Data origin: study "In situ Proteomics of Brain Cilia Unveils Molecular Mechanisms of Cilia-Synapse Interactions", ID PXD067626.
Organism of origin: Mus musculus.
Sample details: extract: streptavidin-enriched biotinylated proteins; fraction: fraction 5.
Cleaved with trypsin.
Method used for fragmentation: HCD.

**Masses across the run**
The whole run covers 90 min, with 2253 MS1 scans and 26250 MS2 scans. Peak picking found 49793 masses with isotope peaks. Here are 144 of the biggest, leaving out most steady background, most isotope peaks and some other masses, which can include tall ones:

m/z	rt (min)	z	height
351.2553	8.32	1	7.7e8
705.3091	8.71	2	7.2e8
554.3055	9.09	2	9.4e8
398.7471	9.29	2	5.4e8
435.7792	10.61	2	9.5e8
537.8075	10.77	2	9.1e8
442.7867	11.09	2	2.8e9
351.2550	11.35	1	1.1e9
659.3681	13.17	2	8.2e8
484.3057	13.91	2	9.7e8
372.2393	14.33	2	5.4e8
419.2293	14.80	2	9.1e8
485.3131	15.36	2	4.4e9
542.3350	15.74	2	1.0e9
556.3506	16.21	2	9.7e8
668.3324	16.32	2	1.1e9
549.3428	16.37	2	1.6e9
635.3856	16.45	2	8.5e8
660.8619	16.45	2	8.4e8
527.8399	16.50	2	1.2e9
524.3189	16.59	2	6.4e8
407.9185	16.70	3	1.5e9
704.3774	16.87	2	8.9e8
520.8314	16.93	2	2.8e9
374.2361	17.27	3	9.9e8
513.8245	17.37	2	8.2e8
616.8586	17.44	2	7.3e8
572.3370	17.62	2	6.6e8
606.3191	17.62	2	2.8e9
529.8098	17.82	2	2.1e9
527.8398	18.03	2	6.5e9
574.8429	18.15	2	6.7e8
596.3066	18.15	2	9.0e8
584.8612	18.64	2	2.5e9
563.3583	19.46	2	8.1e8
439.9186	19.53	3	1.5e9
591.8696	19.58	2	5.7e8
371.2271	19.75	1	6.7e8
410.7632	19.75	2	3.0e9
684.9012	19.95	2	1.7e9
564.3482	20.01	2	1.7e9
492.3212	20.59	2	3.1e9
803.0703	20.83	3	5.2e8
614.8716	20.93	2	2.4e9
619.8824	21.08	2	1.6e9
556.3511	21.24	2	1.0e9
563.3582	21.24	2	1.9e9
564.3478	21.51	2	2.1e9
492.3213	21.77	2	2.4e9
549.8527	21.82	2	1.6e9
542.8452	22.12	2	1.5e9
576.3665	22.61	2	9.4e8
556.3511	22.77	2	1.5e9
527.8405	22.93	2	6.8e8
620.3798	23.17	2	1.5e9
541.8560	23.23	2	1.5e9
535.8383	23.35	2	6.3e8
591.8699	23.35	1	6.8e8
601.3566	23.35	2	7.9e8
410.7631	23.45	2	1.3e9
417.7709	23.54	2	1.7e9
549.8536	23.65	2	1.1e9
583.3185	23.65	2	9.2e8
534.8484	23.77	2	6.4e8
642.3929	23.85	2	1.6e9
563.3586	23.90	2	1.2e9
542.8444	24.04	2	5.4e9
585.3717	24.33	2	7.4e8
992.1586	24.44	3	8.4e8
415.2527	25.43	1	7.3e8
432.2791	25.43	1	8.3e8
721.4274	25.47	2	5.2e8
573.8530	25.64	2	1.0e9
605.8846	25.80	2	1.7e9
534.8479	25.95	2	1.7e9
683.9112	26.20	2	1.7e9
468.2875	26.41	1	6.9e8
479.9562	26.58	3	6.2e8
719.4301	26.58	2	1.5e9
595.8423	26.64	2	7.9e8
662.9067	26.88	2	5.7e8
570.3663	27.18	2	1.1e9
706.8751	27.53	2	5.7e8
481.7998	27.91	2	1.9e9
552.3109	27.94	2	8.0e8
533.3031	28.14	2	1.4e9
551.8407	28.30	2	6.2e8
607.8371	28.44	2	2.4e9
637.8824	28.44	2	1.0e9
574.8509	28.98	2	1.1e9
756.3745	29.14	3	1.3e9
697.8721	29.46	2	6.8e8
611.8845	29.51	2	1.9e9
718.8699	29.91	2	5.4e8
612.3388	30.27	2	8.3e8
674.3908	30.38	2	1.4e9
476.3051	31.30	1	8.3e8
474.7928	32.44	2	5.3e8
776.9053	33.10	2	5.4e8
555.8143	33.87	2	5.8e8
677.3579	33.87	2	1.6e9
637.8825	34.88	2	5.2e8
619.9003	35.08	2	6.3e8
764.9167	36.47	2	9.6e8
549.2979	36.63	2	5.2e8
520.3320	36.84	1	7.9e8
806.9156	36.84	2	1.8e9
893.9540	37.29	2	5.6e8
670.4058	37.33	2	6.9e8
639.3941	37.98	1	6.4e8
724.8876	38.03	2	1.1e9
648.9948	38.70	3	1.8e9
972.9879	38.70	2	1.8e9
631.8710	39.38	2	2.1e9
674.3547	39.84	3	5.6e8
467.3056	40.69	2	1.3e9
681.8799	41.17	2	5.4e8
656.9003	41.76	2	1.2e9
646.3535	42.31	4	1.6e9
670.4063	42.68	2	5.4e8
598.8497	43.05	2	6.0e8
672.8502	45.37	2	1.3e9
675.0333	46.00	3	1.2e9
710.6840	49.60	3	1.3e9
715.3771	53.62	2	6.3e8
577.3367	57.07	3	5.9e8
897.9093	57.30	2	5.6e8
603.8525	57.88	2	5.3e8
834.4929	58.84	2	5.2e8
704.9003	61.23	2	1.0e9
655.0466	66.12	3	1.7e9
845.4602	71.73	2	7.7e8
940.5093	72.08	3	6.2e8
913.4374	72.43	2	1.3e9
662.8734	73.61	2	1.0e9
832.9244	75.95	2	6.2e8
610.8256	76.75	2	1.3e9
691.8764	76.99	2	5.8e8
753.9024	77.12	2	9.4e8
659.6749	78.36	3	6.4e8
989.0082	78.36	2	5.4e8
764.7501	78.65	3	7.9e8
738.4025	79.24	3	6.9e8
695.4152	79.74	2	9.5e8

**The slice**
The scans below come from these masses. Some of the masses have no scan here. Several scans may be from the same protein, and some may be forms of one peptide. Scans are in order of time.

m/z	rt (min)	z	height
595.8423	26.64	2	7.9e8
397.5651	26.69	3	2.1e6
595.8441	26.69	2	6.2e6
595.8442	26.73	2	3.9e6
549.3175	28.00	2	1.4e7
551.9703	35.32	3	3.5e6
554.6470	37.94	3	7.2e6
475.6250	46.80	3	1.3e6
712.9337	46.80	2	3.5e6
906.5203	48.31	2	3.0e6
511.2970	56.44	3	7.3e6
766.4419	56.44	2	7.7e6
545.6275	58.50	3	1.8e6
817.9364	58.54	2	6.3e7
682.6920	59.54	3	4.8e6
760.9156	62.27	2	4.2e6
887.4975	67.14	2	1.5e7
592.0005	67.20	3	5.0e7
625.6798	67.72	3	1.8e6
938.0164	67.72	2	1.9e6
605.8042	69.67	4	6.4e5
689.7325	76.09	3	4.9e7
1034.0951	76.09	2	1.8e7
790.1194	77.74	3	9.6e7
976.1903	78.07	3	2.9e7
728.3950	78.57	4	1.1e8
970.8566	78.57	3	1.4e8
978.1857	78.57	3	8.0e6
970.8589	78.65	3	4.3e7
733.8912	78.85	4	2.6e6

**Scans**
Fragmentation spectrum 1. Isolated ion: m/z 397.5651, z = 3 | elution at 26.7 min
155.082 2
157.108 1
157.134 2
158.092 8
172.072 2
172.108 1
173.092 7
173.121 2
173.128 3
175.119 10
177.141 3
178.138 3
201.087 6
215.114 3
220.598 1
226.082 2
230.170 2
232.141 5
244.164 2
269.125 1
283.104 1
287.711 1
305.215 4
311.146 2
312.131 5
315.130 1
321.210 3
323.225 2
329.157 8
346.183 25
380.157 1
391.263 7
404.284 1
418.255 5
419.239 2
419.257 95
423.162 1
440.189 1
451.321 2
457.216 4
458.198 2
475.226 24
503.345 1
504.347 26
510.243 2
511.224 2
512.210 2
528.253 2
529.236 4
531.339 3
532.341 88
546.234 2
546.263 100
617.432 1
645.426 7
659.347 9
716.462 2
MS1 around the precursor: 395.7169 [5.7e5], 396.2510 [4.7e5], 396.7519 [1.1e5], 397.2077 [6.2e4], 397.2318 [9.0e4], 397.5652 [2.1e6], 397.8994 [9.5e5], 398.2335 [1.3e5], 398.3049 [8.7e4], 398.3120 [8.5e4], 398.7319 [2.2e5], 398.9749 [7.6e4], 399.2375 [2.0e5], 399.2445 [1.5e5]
Peptide matches:
1. [+304.2071]-NLLAENGR: 0.99
Protein: ATP synthase peripheral stalk subunit OSCP, mitochondrial (Atp5po, Q9DB20)
Fragment ions:
| m/z | ion |
|---|---|
| 157.108 | y1-H2O |
| 158.092 | y1-NH3 |
| 172.072 | int(NG) |
| 173.092 | int(AE-CO) |
| 175.119 | y1 |
| 201.087 | int(AE) |
| 215.114 | y2-NH3 |
| 232.141 | y2 |
| 305.215 | whole tag |
| 315.130 | int(AEN) |
| 329.157 | y3-NH3 |
| 346.183 | y3 |
| 391.263 | a1 |
| 419.257 | b1 |
| 457.216 | y4-H2O |
| 458.198 | y4-NH3 |
| 475.226 | y4 |
| 504.347 | a2 |
| 528.253 | y5-H2O |
| 529.236 | y5-NH3 |
| 532.341 | b2 |
| 546.263 | y5 |
| 617.432 | a3 |
| 645.426 | b3 |
| 659.347 | y6 |
| 716.462 | b4 |

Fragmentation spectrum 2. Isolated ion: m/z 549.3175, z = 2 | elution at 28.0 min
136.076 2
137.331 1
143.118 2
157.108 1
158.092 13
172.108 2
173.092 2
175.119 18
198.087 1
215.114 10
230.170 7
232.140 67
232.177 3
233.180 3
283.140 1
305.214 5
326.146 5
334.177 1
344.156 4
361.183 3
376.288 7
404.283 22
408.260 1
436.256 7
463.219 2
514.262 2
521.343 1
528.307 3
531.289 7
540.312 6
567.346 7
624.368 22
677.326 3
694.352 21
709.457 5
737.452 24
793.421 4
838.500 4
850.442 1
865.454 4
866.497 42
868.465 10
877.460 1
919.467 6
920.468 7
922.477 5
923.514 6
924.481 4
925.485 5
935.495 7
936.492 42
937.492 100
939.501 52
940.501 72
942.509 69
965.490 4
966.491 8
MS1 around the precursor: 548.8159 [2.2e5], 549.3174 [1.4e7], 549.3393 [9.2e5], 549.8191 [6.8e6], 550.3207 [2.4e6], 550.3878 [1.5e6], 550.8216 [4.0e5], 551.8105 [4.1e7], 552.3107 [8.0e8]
Peptide matches:
1. [+304.2071]-VYGIEGR: 0.99
Protein: ATP synthase peripheral stalk subunit OSCP, mitochondrial (Atp5po, Q9DB20)
Fragment ions:
| m/z | ion |
|---|---|
| 136.076 | imm Y |
| 157.108 | y1-H2O |
| 158.092 | y1-NH3 |
| 175.119 | y1 |
| 215.114 | y2-NH3 |
| 232.140 | y2 |
| 305.214 | whole tag |
| 334.177 | int(YGI) |
| 344.156 | y3-NH3 |
| 361.183 | y3 |
| 376.288 | a1 |
| 404.283 | b1 |
| 463.219 | int(YGIE) |
| 514.262 | y5-NH3 |
| 531.289 | y5 |
| 540.312 | p-H2O++ |
| 567.346 | b2 |
| 624.368 | b3 |
| 677.326 | y6-NH3 |
| 694.352 | y6 |
| 709.457 | a4 |
| 737.452 | b4 |
| 838.500 | a5 |
| 866.497 | b5 |
| 923.514 | b6 |

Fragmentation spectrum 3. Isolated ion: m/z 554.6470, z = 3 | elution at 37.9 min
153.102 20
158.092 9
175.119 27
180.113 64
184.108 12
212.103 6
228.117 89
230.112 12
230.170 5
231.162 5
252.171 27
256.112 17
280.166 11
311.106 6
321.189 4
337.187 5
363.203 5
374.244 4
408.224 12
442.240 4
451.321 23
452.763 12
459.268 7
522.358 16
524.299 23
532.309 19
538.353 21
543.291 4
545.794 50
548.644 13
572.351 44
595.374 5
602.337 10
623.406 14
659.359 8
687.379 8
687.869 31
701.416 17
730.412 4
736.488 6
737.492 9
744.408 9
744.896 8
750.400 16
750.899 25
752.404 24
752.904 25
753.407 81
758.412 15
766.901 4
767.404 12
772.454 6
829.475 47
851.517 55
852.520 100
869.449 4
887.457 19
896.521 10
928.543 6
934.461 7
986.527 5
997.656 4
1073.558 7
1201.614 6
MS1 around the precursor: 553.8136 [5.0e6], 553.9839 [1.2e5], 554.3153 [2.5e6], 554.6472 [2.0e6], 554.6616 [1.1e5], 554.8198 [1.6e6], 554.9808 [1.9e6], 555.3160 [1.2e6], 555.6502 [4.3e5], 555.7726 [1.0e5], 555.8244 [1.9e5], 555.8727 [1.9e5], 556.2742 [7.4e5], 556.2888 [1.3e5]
Peptide matches:
1. [+304.2071]-RQSVEADINGLR: 0.99
Protein: Keratin, type I cytoskeletal 10 (KRT10, P13645, Homo sapiens) (or a close relative), a common contaminant
Fragment ions:
| m/z | ion |
|---|---|
| 158.092 | y1-NH3 |
| 175.119 | y1 |
| 231.162 | b1++ |
| 442.240 | y4-NH3 |
| 452.763 | b5++ |
| 459.268 | y4 |
| 545.794 | b7++ |
| 548.644 | p-H2O+++ |
| 572.351 | y5 |
| 602.337 | b8++ |
| 659.359 | b9++ |
| 687.379 | y6 |
| 687.869 | b10++ |
| 744.408 | b11++ |
| 758.412 | y7 |
| 869.449 | y8-H2O |
| 887.457 | y8 |
| 986.527 | y9 |
| 1073.558 | y10 |
| 1201.614 | y11 |

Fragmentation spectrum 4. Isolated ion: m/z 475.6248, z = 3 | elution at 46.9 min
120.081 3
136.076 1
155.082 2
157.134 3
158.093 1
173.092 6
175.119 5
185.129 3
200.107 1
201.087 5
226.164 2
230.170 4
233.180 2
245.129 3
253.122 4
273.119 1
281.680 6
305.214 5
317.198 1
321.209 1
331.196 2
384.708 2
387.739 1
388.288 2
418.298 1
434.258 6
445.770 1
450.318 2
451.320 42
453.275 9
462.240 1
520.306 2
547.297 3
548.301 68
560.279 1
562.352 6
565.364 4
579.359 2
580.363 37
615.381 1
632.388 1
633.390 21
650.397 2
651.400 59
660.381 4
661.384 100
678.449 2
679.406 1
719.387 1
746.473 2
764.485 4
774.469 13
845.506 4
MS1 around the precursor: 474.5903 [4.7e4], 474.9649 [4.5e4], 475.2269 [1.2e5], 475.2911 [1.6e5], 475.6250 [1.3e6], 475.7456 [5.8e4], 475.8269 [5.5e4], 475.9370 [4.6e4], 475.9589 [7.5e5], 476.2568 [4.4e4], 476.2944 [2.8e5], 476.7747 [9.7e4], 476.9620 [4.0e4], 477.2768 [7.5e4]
Peptide matches:
1. [+304.2071]-ENLLAEK[+304.2071]: 0.95
Protein: Dolichyl-diphosphooligosaccharide--protein glycosyltransferase subunit TUSC3 (Tusc3, Q8BTV1)
Fragment ions:
| m/z | ion |
|---|---|
| 157.134 | int(LA-CO) |
| 173.092 | int(AE-CO) |
| 185.129 | int(LA) |
| 201.087 | int(AE) |
| 226.164 | y1++ |
| 281.680 | y2-H2O++ |
| 305.214 | whole tag |
| 317.198 | y3-H2O++ |
| 434.258 | b1 |
| 451.320 | y1 |
| 520.306 | a2 |
| 548.301 | b2 |
| 562.352 | y2-H2O |
| 580.363 | y2 |
| 633.390 | a3 |
| 651.400 | y3 |
| 661.384 | b3 |
| 746.473 | y4-H2O |
| 764.485 | y4 |
| 774.469 | b4 |
| 845.506 | b5 |

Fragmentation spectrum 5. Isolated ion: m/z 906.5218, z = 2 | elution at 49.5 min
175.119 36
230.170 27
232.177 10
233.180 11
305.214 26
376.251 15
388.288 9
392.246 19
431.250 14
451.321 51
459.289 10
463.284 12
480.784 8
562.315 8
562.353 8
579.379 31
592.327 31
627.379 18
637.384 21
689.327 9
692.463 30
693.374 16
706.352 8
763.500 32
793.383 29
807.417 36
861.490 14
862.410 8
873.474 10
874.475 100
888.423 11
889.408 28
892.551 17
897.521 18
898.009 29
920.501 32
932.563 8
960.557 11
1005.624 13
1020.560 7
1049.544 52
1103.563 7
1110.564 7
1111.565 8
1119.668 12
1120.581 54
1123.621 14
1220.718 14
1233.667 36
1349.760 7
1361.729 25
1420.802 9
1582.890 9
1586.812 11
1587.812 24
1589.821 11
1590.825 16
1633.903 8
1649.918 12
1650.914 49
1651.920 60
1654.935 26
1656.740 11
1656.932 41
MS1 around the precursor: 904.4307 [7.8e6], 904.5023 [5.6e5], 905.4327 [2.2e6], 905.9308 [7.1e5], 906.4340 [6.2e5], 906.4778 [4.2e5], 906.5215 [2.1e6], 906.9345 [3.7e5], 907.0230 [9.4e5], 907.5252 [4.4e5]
Peptide matches:
1. [+304.2071]-SAETNLEALQK[+304.2071]: 0.99
Protein: Dual specificity mitogen-activated protein kinase kinase 1 (Map2k1, P31938)
Fragment ions:
| m/z | ion |
|---|---|
| 305.214 | whole tag |
| 392.246 | b1 |
| 451.321 | y1 |
| 463.284 | b2 |
| 562.353 | y2-NH3 |
| 579.379 | y2 |
| 592.327 | b3 |
| 692.463 | y3 |
| 693.374 | b4 |
| 763.500 | y4 |
| 807.417 | b5 |
| 892.551 | y5 |
| 897.521 | p-H2O++ |
| 898.009 | p-NH3++ |
| 920.501 | b6 |
| 1005.624 | y6 |
| 1049.544 | b7 |
| 1103.563 | b8-NH3 |
| 1119.668 | y7 |
| 1120.581 | b8 |
| 1220.718 | y8 |
| 1233.667 | b9 |
| 1349.760 | y9 |
| 1361.729 | b10 |
| 1420.802 | y10 |

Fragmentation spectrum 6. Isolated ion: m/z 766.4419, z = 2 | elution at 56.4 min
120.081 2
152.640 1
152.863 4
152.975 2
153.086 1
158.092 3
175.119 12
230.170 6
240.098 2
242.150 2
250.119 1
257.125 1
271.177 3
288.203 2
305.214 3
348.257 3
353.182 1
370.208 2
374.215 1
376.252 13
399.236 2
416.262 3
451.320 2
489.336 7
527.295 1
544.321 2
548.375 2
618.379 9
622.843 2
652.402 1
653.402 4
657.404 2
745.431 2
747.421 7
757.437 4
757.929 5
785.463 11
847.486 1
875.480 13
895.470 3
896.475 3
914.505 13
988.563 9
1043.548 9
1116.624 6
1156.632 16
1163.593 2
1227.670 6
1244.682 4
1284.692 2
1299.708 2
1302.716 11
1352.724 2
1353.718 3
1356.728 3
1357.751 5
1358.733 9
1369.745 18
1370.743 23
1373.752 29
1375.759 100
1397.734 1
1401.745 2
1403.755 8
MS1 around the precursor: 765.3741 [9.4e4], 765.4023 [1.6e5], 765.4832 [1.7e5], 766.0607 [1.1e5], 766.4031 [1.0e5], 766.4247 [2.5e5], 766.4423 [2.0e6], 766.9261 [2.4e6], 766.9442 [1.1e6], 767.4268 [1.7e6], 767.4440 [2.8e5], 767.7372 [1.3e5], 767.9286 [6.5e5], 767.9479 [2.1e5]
Peptide matches:
1. [+304.2071]-ALEEQLQQIR: 0.99
Protein: Keratin, type I cytoskeletal 10 (KRT10, P13645, Homo sapiens) (or a close relative), a common contaminant
Fragment ions:
| m/z | ion |
|---|---|
| 158.092 | y1-NH3 |
| 175.119 | y1 |
| 271.177 | y2-NH3 |
| 288.203 | y2 |
| 305.214 | whole tag |
| 348.257 | a1 |
| 370.208 | int(QLQ) |
| 376.252 | b1 |
| 399.236 | y3-NH3 |
| 416.262 | y3 |
| 489.336 | b2 |
| 527.295 | y4-NH3 |
| 544.321 | y4 |
| 618.379 | b3 |
| 657.404 | y5 |
| 747.421 | b4 |
| 757.437 | p-H2O++ |
| 757.929 | p-NH3++ |
| 785.463 | y6 |
| 847.486 | a5 |
| 875.480 | b5 |
| 914.505 | y7 |
| 988.563 | b6 |
| 1043.548 | y8 |
| 1116.624 | b7 |
| 1156.632 | y9 |
| 1244.682 | b8 |

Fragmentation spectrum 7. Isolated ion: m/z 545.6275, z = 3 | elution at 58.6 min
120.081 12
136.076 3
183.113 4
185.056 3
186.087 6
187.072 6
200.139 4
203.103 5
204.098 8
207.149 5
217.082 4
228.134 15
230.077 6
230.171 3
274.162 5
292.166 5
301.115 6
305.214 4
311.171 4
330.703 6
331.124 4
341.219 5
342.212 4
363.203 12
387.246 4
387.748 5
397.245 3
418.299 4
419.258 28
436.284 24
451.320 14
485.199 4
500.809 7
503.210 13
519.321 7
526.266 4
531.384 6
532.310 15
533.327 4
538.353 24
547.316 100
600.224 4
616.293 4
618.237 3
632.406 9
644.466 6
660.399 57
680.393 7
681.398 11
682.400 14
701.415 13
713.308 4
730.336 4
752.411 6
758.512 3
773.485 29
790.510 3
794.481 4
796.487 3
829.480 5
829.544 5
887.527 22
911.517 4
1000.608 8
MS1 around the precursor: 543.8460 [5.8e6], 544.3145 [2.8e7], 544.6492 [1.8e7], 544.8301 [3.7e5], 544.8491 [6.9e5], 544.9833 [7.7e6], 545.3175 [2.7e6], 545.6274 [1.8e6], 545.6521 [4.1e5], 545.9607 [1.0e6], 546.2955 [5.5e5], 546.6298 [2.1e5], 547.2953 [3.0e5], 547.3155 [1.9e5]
Peptide matches:
1. [+304.2071]-NQILNLTTDNAN: 0.99
Protein: Keratin, type I cytoskeletal 10 (KRT10, P13645, Homo sapiens) (or a close relative), a common contaminant
Fragment ions:
| m/z | ion |
|---|---|
| 186.087 | y2-H2O |
| 187.072 | y2-NH3 |
| 200.139 | int(LN-CO) |
| 203.103 | int(TT) |
| 204.098 | y2 |
| 217.082 | int(TD) |
| 228.134 | int(LN) |
| 230.077 | int(DN) |
| 301.115 | y3-NH3 |
| 305.214 | whole tag |
| 331.124 | int(TDN) |
| 341.219 | int(ILN) |
| 419.258 | b1 |
| 519.321 | a2 |
| 547.316 | b2 |
| 618.237 | y6-NH3 |
| 632.406 | a3 |
| 660.399 | b3 |
| 730.336 | y7-H2O |
| 773.485 | b4 |
| 887.527 | b5 |
| 1000.608 | b6 |

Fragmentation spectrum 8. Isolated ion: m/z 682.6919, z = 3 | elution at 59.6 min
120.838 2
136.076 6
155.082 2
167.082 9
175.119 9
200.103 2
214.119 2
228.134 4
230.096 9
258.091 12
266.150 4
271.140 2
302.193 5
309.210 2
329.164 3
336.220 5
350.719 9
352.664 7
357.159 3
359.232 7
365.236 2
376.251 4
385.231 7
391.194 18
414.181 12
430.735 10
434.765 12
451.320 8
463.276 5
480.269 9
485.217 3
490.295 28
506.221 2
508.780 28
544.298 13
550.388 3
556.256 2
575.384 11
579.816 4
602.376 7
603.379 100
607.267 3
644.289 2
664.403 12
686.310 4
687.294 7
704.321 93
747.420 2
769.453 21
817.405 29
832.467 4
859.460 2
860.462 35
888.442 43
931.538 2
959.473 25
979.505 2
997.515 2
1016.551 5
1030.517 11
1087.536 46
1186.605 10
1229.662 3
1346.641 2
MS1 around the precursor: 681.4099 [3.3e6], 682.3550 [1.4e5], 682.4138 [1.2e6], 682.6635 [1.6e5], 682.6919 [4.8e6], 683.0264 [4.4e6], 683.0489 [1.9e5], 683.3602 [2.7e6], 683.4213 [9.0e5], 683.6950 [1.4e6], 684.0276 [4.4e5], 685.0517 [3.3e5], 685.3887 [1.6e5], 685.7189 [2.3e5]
Peptide matches:
1. [+304.2071]-ANLPC[+57.0215]VGAAALPTDSER: 0.99
Protein: Cysteine protease (Atg4b, A0A0R4J065)
Fragment ions:
| m/z | ion |
|---|---|
| 175.119 | y1 |
| 200.103 | int(GAA) |
| 214.119 | int(AAA) |
| 228.134 | int(NL) |
| 230.096 | int(PC[+57.0215]-CO) |
| 258.091 | int(PC[+57.0215]) |
| 271.140 | int(GAAA) |
| 352.664 | y6++ |
| 357.159 | int(PC[+57.0215]V) |
| 376.251 | b1 |
| 391.194 | y3 |
| 414.181 | int(PC[+57.0215]VG) |
| 485.217 | int(NLPC[+57.0215]) |
| 490.295 | b2 |
| 506.221 | y4 |
| 556.256 | int(PC[+57.0215]VGAA) |
| 575.384 | a3 |
| 603.379 | b3 |
| 607.267 | y5 |
| 686.310 | y6-H2O |
| 687.294 | y6-NH3 |
| 704.321 | y6 |
| 817.405 | y7 |
| 832.467 | a5 |
| 860.462 | b5 |
| 888.442 | y8 |
| 959.473 | y9 |
| 1016.551 | b7 |
| 1030.517 | y10 |
| 1087.536 | y11 |
| 1186.605 | y12 |
| 1229.662 | b10 |
| 1346.641 | y13 |

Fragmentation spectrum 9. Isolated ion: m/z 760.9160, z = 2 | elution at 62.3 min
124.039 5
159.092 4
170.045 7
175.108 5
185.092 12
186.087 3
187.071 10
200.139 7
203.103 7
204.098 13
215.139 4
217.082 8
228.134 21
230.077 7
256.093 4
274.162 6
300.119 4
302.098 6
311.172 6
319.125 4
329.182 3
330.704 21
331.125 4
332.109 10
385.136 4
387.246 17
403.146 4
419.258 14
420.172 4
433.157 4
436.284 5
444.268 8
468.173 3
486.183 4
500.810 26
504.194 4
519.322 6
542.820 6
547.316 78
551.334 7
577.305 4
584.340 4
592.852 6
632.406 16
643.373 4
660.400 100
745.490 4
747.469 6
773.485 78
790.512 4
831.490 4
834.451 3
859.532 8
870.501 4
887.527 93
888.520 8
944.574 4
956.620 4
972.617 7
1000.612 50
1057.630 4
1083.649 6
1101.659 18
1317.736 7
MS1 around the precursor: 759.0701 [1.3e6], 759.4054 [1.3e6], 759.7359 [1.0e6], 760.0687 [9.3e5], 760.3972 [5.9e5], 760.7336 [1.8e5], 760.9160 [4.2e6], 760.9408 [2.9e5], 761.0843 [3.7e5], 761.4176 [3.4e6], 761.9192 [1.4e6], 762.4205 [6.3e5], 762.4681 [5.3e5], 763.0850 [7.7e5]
Against scan 7, the neutral mass is about 114.04 Da lighter. Shared peaks include scan 7's b1, b2, b3, b4, b5 and b6.
Peptide matches:
1. [+304.2071]-NQILNLTTDNA: 0.99
Protein: Keratin, type I cytoskeletal 10 (KRT10, P13645, Homo sapiens) (or a close relative), a common contaminant
Fragment ions:
| m/z | ion |
|---|---|
| 175.108 | int(TT-CO) |
| 185.092 | int(TT-H2O) |
| 186.087 | y2-H2O |
| 187.071 | y2-NH3 |
| 200.139 | int(LN-CO) |
| 203.103 | int(TT) |
| 204.098 | y2 |
| 215.139 | int(LT) |
| 217.082 | int(TD) |
| 228.134 | int(LN) |
| 230.077 | int(DN) |
| 302.098 | y3-NH3 |
| 311.172 | int(NLT-H2O) |
| 319.125 | y3 |
| 329.182 | int(NLT) |
| 331.125 | int(TDN) |
| 403.146 | y4-NH3 |
| 419.258 | b1 |
| 420.172 | y4 |
| 504.194 | y5-NH3 |
| 519.322 | a2 |
| 547.316 | b2 |
| 632.406 | a3 |
| 643.373 | b3-NH3 |
| 660.400 | b3 |
| 745.490 | a4 |
| 773.485 | b4 |
| 859.532 | a5 |
| 870.501 | b5-NH3 |
| 887.527 | b5 |
| 972.617 | a6 |
| 1000.612 | b6 |
| 1083.649 | b7-H2O |
| 1101.659 | b7 |
| 1317.736 | b9 |

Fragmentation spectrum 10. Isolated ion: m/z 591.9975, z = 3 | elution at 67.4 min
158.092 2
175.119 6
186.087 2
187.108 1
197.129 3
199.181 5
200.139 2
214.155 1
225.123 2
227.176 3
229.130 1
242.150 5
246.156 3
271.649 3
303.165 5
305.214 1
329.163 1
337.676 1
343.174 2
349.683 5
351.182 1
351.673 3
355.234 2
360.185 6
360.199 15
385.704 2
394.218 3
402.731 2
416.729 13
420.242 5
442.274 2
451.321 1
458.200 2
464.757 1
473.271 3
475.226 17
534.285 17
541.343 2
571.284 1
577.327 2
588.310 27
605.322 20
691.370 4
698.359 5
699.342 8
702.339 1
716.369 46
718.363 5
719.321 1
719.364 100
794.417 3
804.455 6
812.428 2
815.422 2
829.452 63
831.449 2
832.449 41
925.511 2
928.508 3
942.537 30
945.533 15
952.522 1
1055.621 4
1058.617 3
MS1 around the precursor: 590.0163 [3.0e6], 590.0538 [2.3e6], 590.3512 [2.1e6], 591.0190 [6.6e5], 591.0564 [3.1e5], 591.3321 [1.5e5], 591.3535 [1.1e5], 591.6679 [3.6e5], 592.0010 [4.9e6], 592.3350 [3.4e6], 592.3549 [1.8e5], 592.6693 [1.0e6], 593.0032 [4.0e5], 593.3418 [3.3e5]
Peptide matches:
1. [+304.2071]-DNANILLQIDNAR: 0.99
Protein: Keratin, type I cytoskeletal 10 (KRT10, P13645, Homo sapiens) (or a close relative), a common contaminant
Fragment ions:
| m/z | ion |
|---|---|
| 158.092 | y1-NH3 |
| 175.119 | y1 |
| 186.087 | int(NA) |
| 199.181 | int(IL-CO) |
| 214.155 | int(LQ-CO) |
| 227.176 | int(IL) |
| 229.130 | y2-NH3 |
| 242.150 | int(LQ) |
| 246.156 | y2 |
| 305.214 | whole tag |
| 343.174 | y3-NH3 |
| 349.683 | y6-H2O++ |
| 355.234 | int(LLQ) |
| 360.199 | y3 |
| 420.242 | b1 |
| 458.200 | y4-NH3 |
| 475.226 | y4 |
| 534.285 | b2 |
| 571.284 | y5-NH3 |
| 577.327 | a3 |
| 588.310 | y5 |
| 605.322 | b3 |
| 691.370 | a4 |
| 698.359 | y6-H2O |
| 699.342 | y6-NH3 |
| 702.339 | b4-NH3 |
| 716.369 | y6 |
| 719.364 | b4 |
| 804.455 | a5 |
| 812.428 | y7-NH3 |
| 815.422 | b5-NH3 |
| 829.452 | y7 |
| 832.449 | b5 |
| 925.511 | y8-NH3 |
| 928.508 | b6-NH3 |
| 942.537 | y8 |
| 945.533 | b6 |
| 1055.621 | y9 |
| 1058.617 | b7 |

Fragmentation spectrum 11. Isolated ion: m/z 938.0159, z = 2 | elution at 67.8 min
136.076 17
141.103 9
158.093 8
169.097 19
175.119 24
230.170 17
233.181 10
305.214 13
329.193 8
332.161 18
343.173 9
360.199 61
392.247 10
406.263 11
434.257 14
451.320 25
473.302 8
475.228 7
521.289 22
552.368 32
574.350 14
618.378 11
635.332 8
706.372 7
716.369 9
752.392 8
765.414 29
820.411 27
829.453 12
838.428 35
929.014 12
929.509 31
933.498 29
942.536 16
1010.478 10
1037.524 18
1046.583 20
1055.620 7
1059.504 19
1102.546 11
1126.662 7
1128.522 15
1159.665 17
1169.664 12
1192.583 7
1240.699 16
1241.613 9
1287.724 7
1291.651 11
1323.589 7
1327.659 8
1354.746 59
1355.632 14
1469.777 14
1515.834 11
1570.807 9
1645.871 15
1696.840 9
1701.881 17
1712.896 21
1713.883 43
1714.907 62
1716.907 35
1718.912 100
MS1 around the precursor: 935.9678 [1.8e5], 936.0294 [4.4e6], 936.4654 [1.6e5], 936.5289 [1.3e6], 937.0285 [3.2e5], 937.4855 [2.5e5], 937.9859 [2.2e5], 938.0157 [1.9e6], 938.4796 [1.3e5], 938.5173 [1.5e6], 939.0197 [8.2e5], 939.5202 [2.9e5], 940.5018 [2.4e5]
Compared with scan 10, this peptide measures about 101.05 Da heavier. The peaks in common include that scan's y1, y3, y4, y6, y7, y8 and y9. Moved by the same mass: that scan's b1 to 521.289 (b2 here), b2 to 635.332 (b3 here), b3 to 706.372 (b4 here), b4 to 820.411 (b5 here), b5 to 933.498 (b6 here).
Peptide matches:
1. [+304.2071]-TDNANILLQIDNAR: 0.99
Protein: Keratin, type I cytoskeletal 10 (KRT10, P13645, Homo sapiens) (or a close relative), a common contaminant
Fragment ions:
| m/z | ion |
|---|---|
| 158.093 | y1-NH3 |
| 175.119 | y1 |
| 305.214 | whole tag |
| 343.173 | y3-NH3 |
| 360.199 | y3 |
| 406.263 | b1 |
| 475.228 | y4 |
| 521.289 | b2 |
| 635.332 | b3 |
| 706.372 | b4 |
| 716.369 | y6 |
| 820.411 | b5 |
| 829.453 | y7 |
| 929.014 | p-H2O++ |
| 929.509 | p-NH3++ |
| 933.498 | b6 |
| 942.536 | y8 |
| 1046.583 | b7 |
| 1055.620 | y9 |
| 1159.665 | b8 |
| 1169.664 | y10 |
| 1240.699 | y11 |
| 1287.724 | b9 |
| 1354.746 | y12 |
| 1469.777 | y13 |
| 1515.834 | b11 |

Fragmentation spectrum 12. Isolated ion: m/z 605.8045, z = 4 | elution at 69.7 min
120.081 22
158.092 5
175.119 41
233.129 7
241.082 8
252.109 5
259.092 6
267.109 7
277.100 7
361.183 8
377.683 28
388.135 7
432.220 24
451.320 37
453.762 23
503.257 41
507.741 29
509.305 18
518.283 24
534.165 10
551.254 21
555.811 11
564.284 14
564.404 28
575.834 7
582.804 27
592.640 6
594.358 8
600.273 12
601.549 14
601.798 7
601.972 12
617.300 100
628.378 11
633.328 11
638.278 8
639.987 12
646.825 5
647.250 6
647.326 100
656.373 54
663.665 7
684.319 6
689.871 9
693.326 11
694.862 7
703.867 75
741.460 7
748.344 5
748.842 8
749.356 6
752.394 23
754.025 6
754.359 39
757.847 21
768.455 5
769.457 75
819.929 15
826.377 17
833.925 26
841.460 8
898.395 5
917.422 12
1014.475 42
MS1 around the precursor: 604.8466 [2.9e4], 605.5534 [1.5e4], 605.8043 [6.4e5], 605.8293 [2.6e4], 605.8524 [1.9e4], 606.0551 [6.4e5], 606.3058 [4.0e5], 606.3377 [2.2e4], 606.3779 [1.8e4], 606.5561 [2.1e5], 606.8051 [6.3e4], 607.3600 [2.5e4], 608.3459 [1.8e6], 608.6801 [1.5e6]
Peptide matches:
1. [+304.2071]-FGFLHEEELPYHNAAADR: 0.99
Protein: USP6 N-terminal-like protein (Usp6nl, Q80XC3)
Fragment ions:
| m/z | ion |
|---|---|
| 120.081 | imm F |
| 158.092 | y1-NH3 |
| 175.119 | y1 |
| 241.082 | int(EE-H2O) |
| 252.109 | int(HN) |
| 259.092 | int(EE) |
| 267.109 | int(HE) |
| 361.183 | y3 |
| 377.683 | y7++ |
| 388.135 | int(EEE) |
| 432.220 | y4 |
| 453.762 | b5++ |
| 503.257 | y5 |
| 507.741 | y9++ |
| 509.305 | b2 |
| 518.283 | b6++ |
| 551.254 | y14+++ |
| 564.284 | y10++ |
| 582.804 | b7++ |
| 600.273 | y6-NH3 |
| 601.549 | p-NH3++++ |
| 601.798 | p-NH3++++ M+1 |
| 601.972 | b12+++ |
| 617.300 | y6 |
| 628.378 | a3 |
| 639.987 | b13+++ |
| 647.326 | b8++ |
| 656.373 | b3 |
| 663.665 | b14+++ |
| 684.319 | y12-H2O++ |
| 693.326 | y12++ |
| 694.862 | b9-H2O++ |
| 703.867 | b9++ |
| 741.460 | a4 |
| 748.842 | y13-H2O++ |
| 752.394 | b10++ |
| 754.359 | y7 |
| 757.847 | y13++ |
| 769.457 | b4 |
| 826.377 | y14++ |
| 833.925 | b11++ |
| 917.422 | y8 |
| 1014.475 | y9 |

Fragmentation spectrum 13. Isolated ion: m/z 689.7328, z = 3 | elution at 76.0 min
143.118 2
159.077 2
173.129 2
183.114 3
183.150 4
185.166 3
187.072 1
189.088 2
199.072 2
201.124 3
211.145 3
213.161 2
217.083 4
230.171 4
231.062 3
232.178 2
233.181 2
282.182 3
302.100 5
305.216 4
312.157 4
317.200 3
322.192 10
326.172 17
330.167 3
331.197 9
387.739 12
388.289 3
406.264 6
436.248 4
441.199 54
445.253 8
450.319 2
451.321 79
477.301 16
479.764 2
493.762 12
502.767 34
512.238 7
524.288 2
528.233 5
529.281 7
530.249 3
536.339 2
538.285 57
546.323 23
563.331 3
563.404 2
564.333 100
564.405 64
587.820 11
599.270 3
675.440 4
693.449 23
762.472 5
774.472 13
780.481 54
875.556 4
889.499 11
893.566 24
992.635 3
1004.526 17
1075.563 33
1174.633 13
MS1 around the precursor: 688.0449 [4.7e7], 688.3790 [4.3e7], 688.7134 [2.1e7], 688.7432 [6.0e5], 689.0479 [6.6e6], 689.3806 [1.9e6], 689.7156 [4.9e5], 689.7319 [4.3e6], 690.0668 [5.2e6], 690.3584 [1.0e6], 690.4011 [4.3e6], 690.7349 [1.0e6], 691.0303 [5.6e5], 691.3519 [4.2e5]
Peptide matches:
1. [+304.2071]-TASPLDDAVLSELK[+304.2071]: 0.99
Protein: ATP synthase peripheral stalk subunit OSCP, mitochondrial (Atp5po, Q9DB20)
Fragment ions:
| m/z | ion |
|---|---|
| 159.077 | int(AS) |
| 173.129 | int(LS-CO) |
| 183.114 | int(LS-H2O) |
| 183.150 | int(PL-CO) |
| 185.166 | int(VL-CO) |
| 187.072 | int(DA) |
| 189.088 | int(SE-CO) |
| 199.072 | int(SE-H2O) |
| 201.124 | int(LS) |
| 211.145 | int(PL) |
| 213.161 | int(VL) |
| 217.083 | int(SE) |
| 231.062 | int(DD) |
| 302.100 | int(DDA) |
| 305.216 | whole tag |
| 312.157 | int(LSE-H2O) |
| 326.172 | int(PLD) |
| 330.167 | int(LSE) |
| 406.264 | b1 |
| 441.199 | int(PLDD) |
| 451.321 | y1 |
| 477.301 | b2 |
| 512.238 | int(PLDDA) |
| 536.339 | a3 |
| 546.323 | b3-H2O |
| 564.333 | b3 |
| 564.405 | y2 |
| 675.440 | y3-H2O |
| 693.449 | y3 |
| 762.472 | y4-H2O |
| 774.472 | b5 |
| 780.481 | y4 |
| 875.556 | y5-H2O |
| 889.499 | b6 |
| 893.566 | y5 |
| 992.635 | y6 |
| 1004.526 | b7 |
| 1075.563 | b8 |
| 1174.633 | b9 |

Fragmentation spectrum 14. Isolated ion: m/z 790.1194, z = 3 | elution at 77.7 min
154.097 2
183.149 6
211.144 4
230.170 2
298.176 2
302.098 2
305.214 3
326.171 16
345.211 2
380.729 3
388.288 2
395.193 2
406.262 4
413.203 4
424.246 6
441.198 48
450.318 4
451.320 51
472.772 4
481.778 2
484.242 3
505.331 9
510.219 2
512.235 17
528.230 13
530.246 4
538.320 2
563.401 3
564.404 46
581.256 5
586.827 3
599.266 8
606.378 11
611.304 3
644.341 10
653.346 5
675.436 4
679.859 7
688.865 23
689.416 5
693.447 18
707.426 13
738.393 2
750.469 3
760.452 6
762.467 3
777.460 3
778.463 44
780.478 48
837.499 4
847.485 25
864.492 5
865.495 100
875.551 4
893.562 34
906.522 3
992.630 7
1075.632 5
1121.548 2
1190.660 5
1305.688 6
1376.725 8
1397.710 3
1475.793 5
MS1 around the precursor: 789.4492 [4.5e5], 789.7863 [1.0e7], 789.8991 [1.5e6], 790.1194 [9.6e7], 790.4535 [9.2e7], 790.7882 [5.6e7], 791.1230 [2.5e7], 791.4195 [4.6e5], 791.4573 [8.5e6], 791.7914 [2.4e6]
Relative to scan 13, the neutral mass is about 301.16 Da heavier. Shared peaks include scan 13's b1, y1, y2, y3, y4, y5 and y6. Shifted by that mass: that scan's b2 to 778.463 (b5 here), b3 to 865.495 (b6 here), b5 to 1075.632 (b8 here), b6 to 1190.660 (b9 here), b7 to 1305.688 (b10 here).
Peptide matches:
1. [+304.2071]-TVTTASPLDDAVLSELK[+304.2071]: 0.99
Protein: ATP synthase peripheral stalk subunit OSCP, mitochondrial (Atp5po, Q9DB20)
Fragment ions:
| m/z | ion |
|---|---|
| 183.149 | int(PL-CO) |
| 211.144 | int(PL) |
| 298.176 | int(SPL) |
| 302.098 | int(DDA) |
| 305.214 | whole tag |
| 326.171 | int(PLD) |
| 406.262 | b1 |
| 413.203 | int(SPLD) |
| 441.198 | int(PLDD) |
| 451.320 | y1 |
| 505.331 | b2 |
| 512.235 | int(PLDDA) |
| 564.404 | y2 |
| 606.378 | b3 |
| 611.304 | int(PLDDAV) |
| 675.436 | y3-H2O |
| 689.416 | b4-H2O |
| 693.447 | y3 |
| 707.426 | b4 |
| 750.469 | a5 |
| 760.452 | b5-H2O |
| 762.467 | y4-H2O |
| 778.463 | b5 |
| 780.478 | y4 |
| 837.499 | a6 |
| 847.485 | b6-H2O |
| 865.495 | b6 |
| 875.551 | y5-H2O |
| 893.562 | y5 |
| 992.630 | y6 |
| 1075.632 | b8 |
| 1190.660 | b9 |
| 1305.688 | b10 |
| 1376.725 | b11 |
| 1475.793 | b12 |

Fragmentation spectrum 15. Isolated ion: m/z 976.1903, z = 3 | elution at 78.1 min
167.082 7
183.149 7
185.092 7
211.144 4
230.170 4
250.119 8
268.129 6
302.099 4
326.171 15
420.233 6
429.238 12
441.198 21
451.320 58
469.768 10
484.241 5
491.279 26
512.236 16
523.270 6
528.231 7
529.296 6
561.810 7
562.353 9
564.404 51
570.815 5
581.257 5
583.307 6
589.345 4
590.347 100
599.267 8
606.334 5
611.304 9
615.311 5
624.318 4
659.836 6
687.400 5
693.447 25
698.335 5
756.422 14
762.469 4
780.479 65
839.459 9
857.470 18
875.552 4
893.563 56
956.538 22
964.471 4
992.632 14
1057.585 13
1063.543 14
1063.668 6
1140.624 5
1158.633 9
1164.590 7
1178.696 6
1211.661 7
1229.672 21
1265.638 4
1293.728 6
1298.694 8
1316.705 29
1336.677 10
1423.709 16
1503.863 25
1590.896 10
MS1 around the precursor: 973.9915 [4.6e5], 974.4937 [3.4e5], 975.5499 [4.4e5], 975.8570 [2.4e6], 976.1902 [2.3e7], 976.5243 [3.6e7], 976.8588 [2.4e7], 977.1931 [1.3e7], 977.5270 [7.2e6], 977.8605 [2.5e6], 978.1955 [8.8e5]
Relative to scan 14, this peptide measures about 558.21 Da heavier. The peaks in common include that scan's y1, y2, y3, y4, y5 and y6. Shifted by that mass: that scan's b1 to 964.471 (b6 here), b2 to 1063.543 (b7 here), b3 to 1164.590 (b8 here), b4 to 1265.638 (b9 here), b5 to 1336.677 (b10 here).
Peptide matches:
1. [+304.2071]-GEVP[+15.9949]C[+57.0215]TVTTASPLDDAVLSELK[+304.2071]: 0.55
2. anything else: 0.45
Protein: ATP synthase peripheral stalk subunit OSCP, mitochondrial (Atp5po, Q9DB20), if the peptide is right
Fragment ions:
| m/z | ion |
|---|---|
| 167.082 | int(SP-H2O) |
| 183.149 | int(PL-CO) |
| 185.092 | int(SP) |
| 211.144 | int(PL) |
| 302.099 | int(DDA) |
| 326.171 | int(PLD) |
| 441.198 | int(PLDD) |
| 451.320 | y1 |
| 491.279 | b2 |
| 512.236 | int(PLDDA) |
| 562.353 | a3 |
| 564.404 | y2 |
| 590.347 | b3 |
| 611.304 | int(PLDDAV) |
| 693.447 | y3 |
| 762.469 | y4-H2O |
| 780.479 | y4 |
| 875.552 | y5-H2O |
| 893.563 | y5 |
| 964.471 | b6 |
| 992.632 | y6 |
| 1063.543 | b7 |
| 1063.668 | y7 |
| 1164.590 | b8 |
| 1178.696 | y8 |
| 1265.638 | b9 |
| 1293.728 | y9 |
| 1336.677 | b10 |
| 1423.709 | b11 |
| 1503.863 | y11 |
| 1590.896 | y12 |

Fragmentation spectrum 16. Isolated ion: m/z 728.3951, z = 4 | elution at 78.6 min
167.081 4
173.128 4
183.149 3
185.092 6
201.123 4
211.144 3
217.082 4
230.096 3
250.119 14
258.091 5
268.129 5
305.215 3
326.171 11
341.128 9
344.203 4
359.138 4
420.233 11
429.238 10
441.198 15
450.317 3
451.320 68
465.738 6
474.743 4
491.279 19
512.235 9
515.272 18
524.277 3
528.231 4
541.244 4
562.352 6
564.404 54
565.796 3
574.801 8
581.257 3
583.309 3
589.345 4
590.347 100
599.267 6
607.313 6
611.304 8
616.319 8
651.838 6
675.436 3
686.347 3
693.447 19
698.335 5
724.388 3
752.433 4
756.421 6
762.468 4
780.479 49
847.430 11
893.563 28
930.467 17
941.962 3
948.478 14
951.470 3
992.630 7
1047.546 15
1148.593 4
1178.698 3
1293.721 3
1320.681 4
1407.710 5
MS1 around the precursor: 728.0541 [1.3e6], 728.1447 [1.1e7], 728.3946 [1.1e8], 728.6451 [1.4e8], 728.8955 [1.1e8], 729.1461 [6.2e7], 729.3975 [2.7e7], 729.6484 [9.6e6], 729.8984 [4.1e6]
Relative to scan 14, the neutral mass is about 542.21 Da heavier. Shared peaks include scan 14's y1, y2, y3, y4, y5 and y6. Moved by the same mass: that scan's b1 to 948.478 (b6 here), b2 to 1047.546 (b7 here), b3 to 1148.593 (b8 here), b5 to 1320.681 (b10 here), b6 to 1407.710 (b11 here).
Peptide matches:
1. [+304.2071]-GEVPC[+57.0215]TVTTASPLDDAVLSELK[+304.2071]: 0.99
Protein: ATP synthase peripheral stalk subunit OSCP, mitochondrial (Atp5po, Q9DB20)
Fragment ions:
| m/z | ion |
|---|---|
| 167.081 | int(SP-H2O) |
| 173.128 | int(TV-CO) |
| 183.149 | int(PL-CO) |
| 185.092 | int(SP) |
| 201.123 | int(TV) |
| 211.144 | int(PL) |
| 217.082 | int(SE) |
| 230.096 | int(PC[+57.0215]-CO) |
| 258.091 | int(PC[+57.0215]) |
| 305.215 | whole tag |
| 326.171 | int(EVP) |
| 341.128 | int(PC[+57.0215]T-H2O) |
| 359.138 | int(PC[+57.0215]T) |
| 441.198 | int(PLDD) |
| 451.320 | y1 |
| 491.279 | b2 |
| 512.235 | int(PLDDA) |
| 562.352 | a3 |
| 564.404 | y2 |
| 590.347 | b3 |
| 611.304 | int(PLDDAV) |
| 675.436 | y3-H2O |
| 693.447 | y3 |
| 752.433 | y11++ |
| 762.468 | y4-H2O |
| 780.479 | y4 |
| 847.430 | b5 |
| 893.563 | y5 |
| 930.467 | b6-H2O |
| 948.478 | b6 |
| 992.630 | y6 |
| 1047.546 | b7 |
| 1148.593 | b8 |
| 1178.698 | y8 |
| 1293.721 | y9 |
| 1320.681 | b10 |
| 1407.710 | b11 |

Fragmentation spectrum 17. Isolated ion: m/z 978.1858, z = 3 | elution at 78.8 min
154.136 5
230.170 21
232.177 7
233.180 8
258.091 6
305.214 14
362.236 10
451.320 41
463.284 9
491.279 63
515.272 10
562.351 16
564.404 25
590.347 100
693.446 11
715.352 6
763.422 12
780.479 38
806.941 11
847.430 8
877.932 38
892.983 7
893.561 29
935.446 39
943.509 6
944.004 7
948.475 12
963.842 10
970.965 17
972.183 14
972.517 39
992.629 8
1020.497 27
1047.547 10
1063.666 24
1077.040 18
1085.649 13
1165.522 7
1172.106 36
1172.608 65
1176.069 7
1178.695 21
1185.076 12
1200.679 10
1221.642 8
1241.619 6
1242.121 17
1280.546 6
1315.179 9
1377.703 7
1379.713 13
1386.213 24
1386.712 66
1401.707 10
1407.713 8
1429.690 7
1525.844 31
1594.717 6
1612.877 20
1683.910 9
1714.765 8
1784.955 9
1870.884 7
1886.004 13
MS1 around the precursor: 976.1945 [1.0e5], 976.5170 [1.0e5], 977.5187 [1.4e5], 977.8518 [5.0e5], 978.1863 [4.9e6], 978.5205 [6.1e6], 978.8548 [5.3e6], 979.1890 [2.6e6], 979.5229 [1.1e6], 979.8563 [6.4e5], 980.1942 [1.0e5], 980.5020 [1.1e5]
Relative to scan 16, this peptide measures about 21.98 Da heavier. The peaks in common include that scan's b7, b11, y1, y2, y3, y4, y5 and y6. Moved by the same mass, divided by the ion's charge: scan 16's y8 to 1200.679, y11++ to 763.422.
Peptide matches:
1. [+304.2071]-GEVPC[+57.0215]TVTTASPLDDAVLSELK[+304.2071] with a sodium ion in place of a proton (+21.982 Da); the site is not settled: 0.90
Protein: ATP synthase peripheral stalk subunit OSCP, mitochondrial (Atp5po, Q9DB20)
Fragment ions:
| m/z | ion |
|---|---|
| 258.091 | int(PC[+57.0215]) |
| 305.214 | whole tag |
| 362.236 | b1 |
| 451.320 | y1 |
| 463.284 | a2 |
| 491.279 | b2 |
| 562.351 | a3 |
| 564.404 | y2 |
| 590.347 | b3 |
| 693.446 | y3 |
| 763.422 | y11++ |
| 780.479 | y4 |
| 806.941 | y12++ |
| 847.430 | b5 |
| 892.983 | y14++ |
| 893.561 | y5 |
| 943.509 | y15++ |
| 944.004 | y15++ M+1 |
| 948.475 | b6 |
| 972.183 | p-H2O+++ |
| 972.517 | p-NH3+++ |
| 992.629 | y6 |
| 1047.547 | b7 |
| 1063.666 | y7 |
| 1172.106 | y19++ |
| 1172.608 | y19++ M+1 |
| 1200.679 | y8 |
| 1221.642 | y20++ |
| 1379.713 | a11 |
| 1407.713 | b11 |
| 1525.844 | y11 |
| 1612.877 | y12 |
| 1683.910 | y13 |
| 1784.955 | y14 |
| 1886.004 | y15 |

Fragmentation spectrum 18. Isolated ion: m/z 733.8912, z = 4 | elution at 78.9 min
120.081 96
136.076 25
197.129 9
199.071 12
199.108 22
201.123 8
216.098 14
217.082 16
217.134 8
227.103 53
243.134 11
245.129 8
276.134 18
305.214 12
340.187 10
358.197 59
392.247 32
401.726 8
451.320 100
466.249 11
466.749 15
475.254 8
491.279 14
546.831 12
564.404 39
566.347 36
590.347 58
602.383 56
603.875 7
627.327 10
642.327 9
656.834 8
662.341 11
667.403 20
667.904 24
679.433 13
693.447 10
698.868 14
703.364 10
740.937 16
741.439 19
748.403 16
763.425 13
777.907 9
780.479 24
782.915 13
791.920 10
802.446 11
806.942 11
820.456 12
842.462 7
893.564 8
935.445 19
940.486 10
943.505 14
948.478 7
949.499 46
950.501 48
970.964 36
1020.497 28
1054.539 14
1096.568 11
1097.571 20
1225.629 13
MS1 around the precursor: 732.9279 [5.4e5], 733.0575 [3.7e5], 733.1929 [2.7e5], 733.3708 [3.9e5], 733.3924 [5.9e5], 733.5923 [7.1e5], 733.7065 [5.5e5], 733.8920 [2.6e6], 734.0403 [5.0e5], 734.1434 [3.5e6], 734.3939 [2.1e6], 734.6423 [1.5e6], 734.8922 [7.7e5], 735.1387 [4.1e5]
Same neutral mass as scan 17, at another charge and at about the same time. A modification may sit on another residue here, which would move the fragments between the two sites. The peaks in common include scan 17's y1, y2, y3, y4, y5, y11++, y12++ and y15++.
Peptide matches:
1. [+304.2071]-GEVPC[+57.0215]TVTTASPLDDAVLSELK[+304.2071] with a sodium ion in place of a proton (+21.982 Da); the site is not settled: 0.90
Protein: ATP synthase peripheral stalk subunit OSCP, mitochondrial (Atp5po, Q9DB20)
Fragment ions:
| m/z | ion |
|---|---|
| 305.214 | whole tag |
| 451.320 | y1 |
| 491.279 | b2 |
| 564.404 | y2 |
| 590.347 | b3 |
| 693.447 | y3 |
| 763.425 | y11++ |
| 780.479 | y4 |
| 806.942 | y12++ |
| 842.462 | y13++ |
| 893.564 | y5 |
| 943.505 | y15++ |
| 948.478 | b6 |

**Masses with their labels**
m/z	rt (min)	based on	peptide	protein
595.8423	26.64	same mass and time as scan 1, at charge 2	[+304.2071]-NLLAENGR	Atp5po
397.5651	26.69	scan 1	[+304.2071]-NLLAENGR	Atp5po
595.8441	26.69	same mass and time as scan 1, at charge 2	[+304.2071]-NLLAENGR	Atp5po
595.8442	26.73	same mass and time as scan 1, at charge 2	[+304.2071]-NLLAENGR	Atp5po
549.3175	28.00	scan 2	[+304.2071]-VYGIEGR	Atp5po
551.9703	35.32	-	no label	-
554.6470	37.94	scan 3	[+304.2071]-RQSVEADINGLR	KRT10 of Homo sapiens (or a close relative), a contaminant
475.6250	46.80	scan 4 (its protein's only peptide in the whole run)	[+304.2071]-ENLLAEK[+304.2071]	Tusc3 (rests on one peptide)
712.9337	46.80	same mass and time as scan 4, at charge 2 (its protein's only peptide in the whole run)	[+304.2071]-ENLLAEK[+304.2071]	Tusc3 (rests on one peptide)
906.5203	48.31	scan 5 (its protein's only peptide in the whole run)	[+304.2071]-SAETNLEALQK[+304.2071]	Map2k1 (rests on one peptide)
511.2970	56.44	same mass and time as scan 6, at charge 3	[+304.2071]-ALEEQLQQIR	KRT10 of Homo sapiens (or a close relative), a contaminant
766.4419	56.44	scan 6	[+304.2071]-ALEEQLQQIR	KRT10 of Homo sapiens (or a close relative), a contaminant
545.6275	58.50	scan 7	[+304.2071]-NQILNLTTDNAN	KRT10 of Homo sapiens (or a close relative), a contaminant
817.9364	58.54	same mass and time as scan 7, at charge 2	[+304.2071]-NQILNLTTDNAN	KRT10 of Homo sapiens (or a close relative), a contaminant
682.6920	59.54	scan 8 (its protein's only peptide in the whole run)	[+304.2071]-ANLPC[+57.0215]VGAAALPTDSER	Atg4b (rests on one peptide)
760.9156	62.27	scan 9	[+304.2071]-NQILNLTTDNA	KRT10 of Homo sapiens (or a close relative), a contaminant
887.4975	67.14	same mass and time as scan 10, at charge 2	[+304.2071]-DNANILLQIDNAR	KRT10 of Homo sapiens (or a close relative), a contaminant
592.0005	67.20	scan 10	[+304.2071]-DNANILLQIDNAR	KRT10 of Homo sapiens (or a close relative), a contaminant
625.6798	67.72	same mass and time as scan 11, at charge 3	[+304.2071]-TDNANILLQIDNAR	KRT10 of Homo sapiens (or a close relative), a contaminant
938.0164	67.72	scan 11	[+304.2071]-TDNANILLQIDNAR	KRT10 of Homo sapiens (or a close relative), a contaminant
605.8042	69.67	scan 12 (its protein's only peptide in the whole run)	[+304.2071]-FGFLHEEELPYHNAAADR	Usp6nl (rests on one peptide)
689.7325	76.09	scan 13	[+304.2071]-TASPLDDAVLSELK[+304.2071]	Atp5po
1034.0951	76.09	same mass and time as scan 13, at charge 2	[+304.2071]-TASPLDDAVLSELK[+304.2071]	Atp5po
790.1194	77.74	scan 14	[+304.2071]-TVTTASPLDDAVLSELK[+304.2071]	Atp5po
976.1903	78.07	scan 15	[+304.2071]-GEVP[+15.9949]C[+57.0215]TVTTASPLDDAVLSELK[+304.2071] (uncertain)	Atp5po, if the peptide is right
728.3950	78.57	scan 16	[+304.2071]-GEVPC[+57.0215]TVTTASPLDDAVLSELK[+304.2071]	Atp5po
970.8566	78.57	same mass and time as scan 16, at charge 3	[+304.2071]-GEVPC[+57.0215]TVTTASPLDDAVLSELK[+304.2071]	Atp5po
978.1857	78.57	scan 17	[+304.2071]-GEVPC[+57.0215]TVTTASPLDDAVLSELK[+304.2071] and a sodium ion in place of a proton (+21.982 Da), position not fixed by the fragments	Atp5po
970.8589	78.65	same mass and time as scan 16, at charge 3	[+304.2071]-GEVPC[+57.0215]TVTTASPLDDAVLSELK[+304.2071]	Atp5po
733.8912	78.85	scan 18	[+304.2071]-GEVPC[+57.0215]TVTTASPLDDAVLSELK[+304.2071] + a sodium ion in place of a proton (+21.982 Da) (site open)	Atp5po

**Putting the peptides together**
- Scans 1, 2, 13, 14, 16, 17 and 18: 5 peptides of ATP synthase peripheral stalk subunit OSCP, mitochondrial (Atp5po, Q9DB20). These scans cover residues 34-40, 110-117 and 137-158 of its 213 residues. Scan 15 may belong here too.
- Scans 3, 6, 7, 9, 10 and 11: 6 peptides of Keratin, type I cytoskeletal 10 (KRT10, P13645, Homo sapiens), a common contaminant. These scans cover residues 208-228, 245-256 and 413-422 of its 584 residues. 1 of the peptides could also come from a close relative.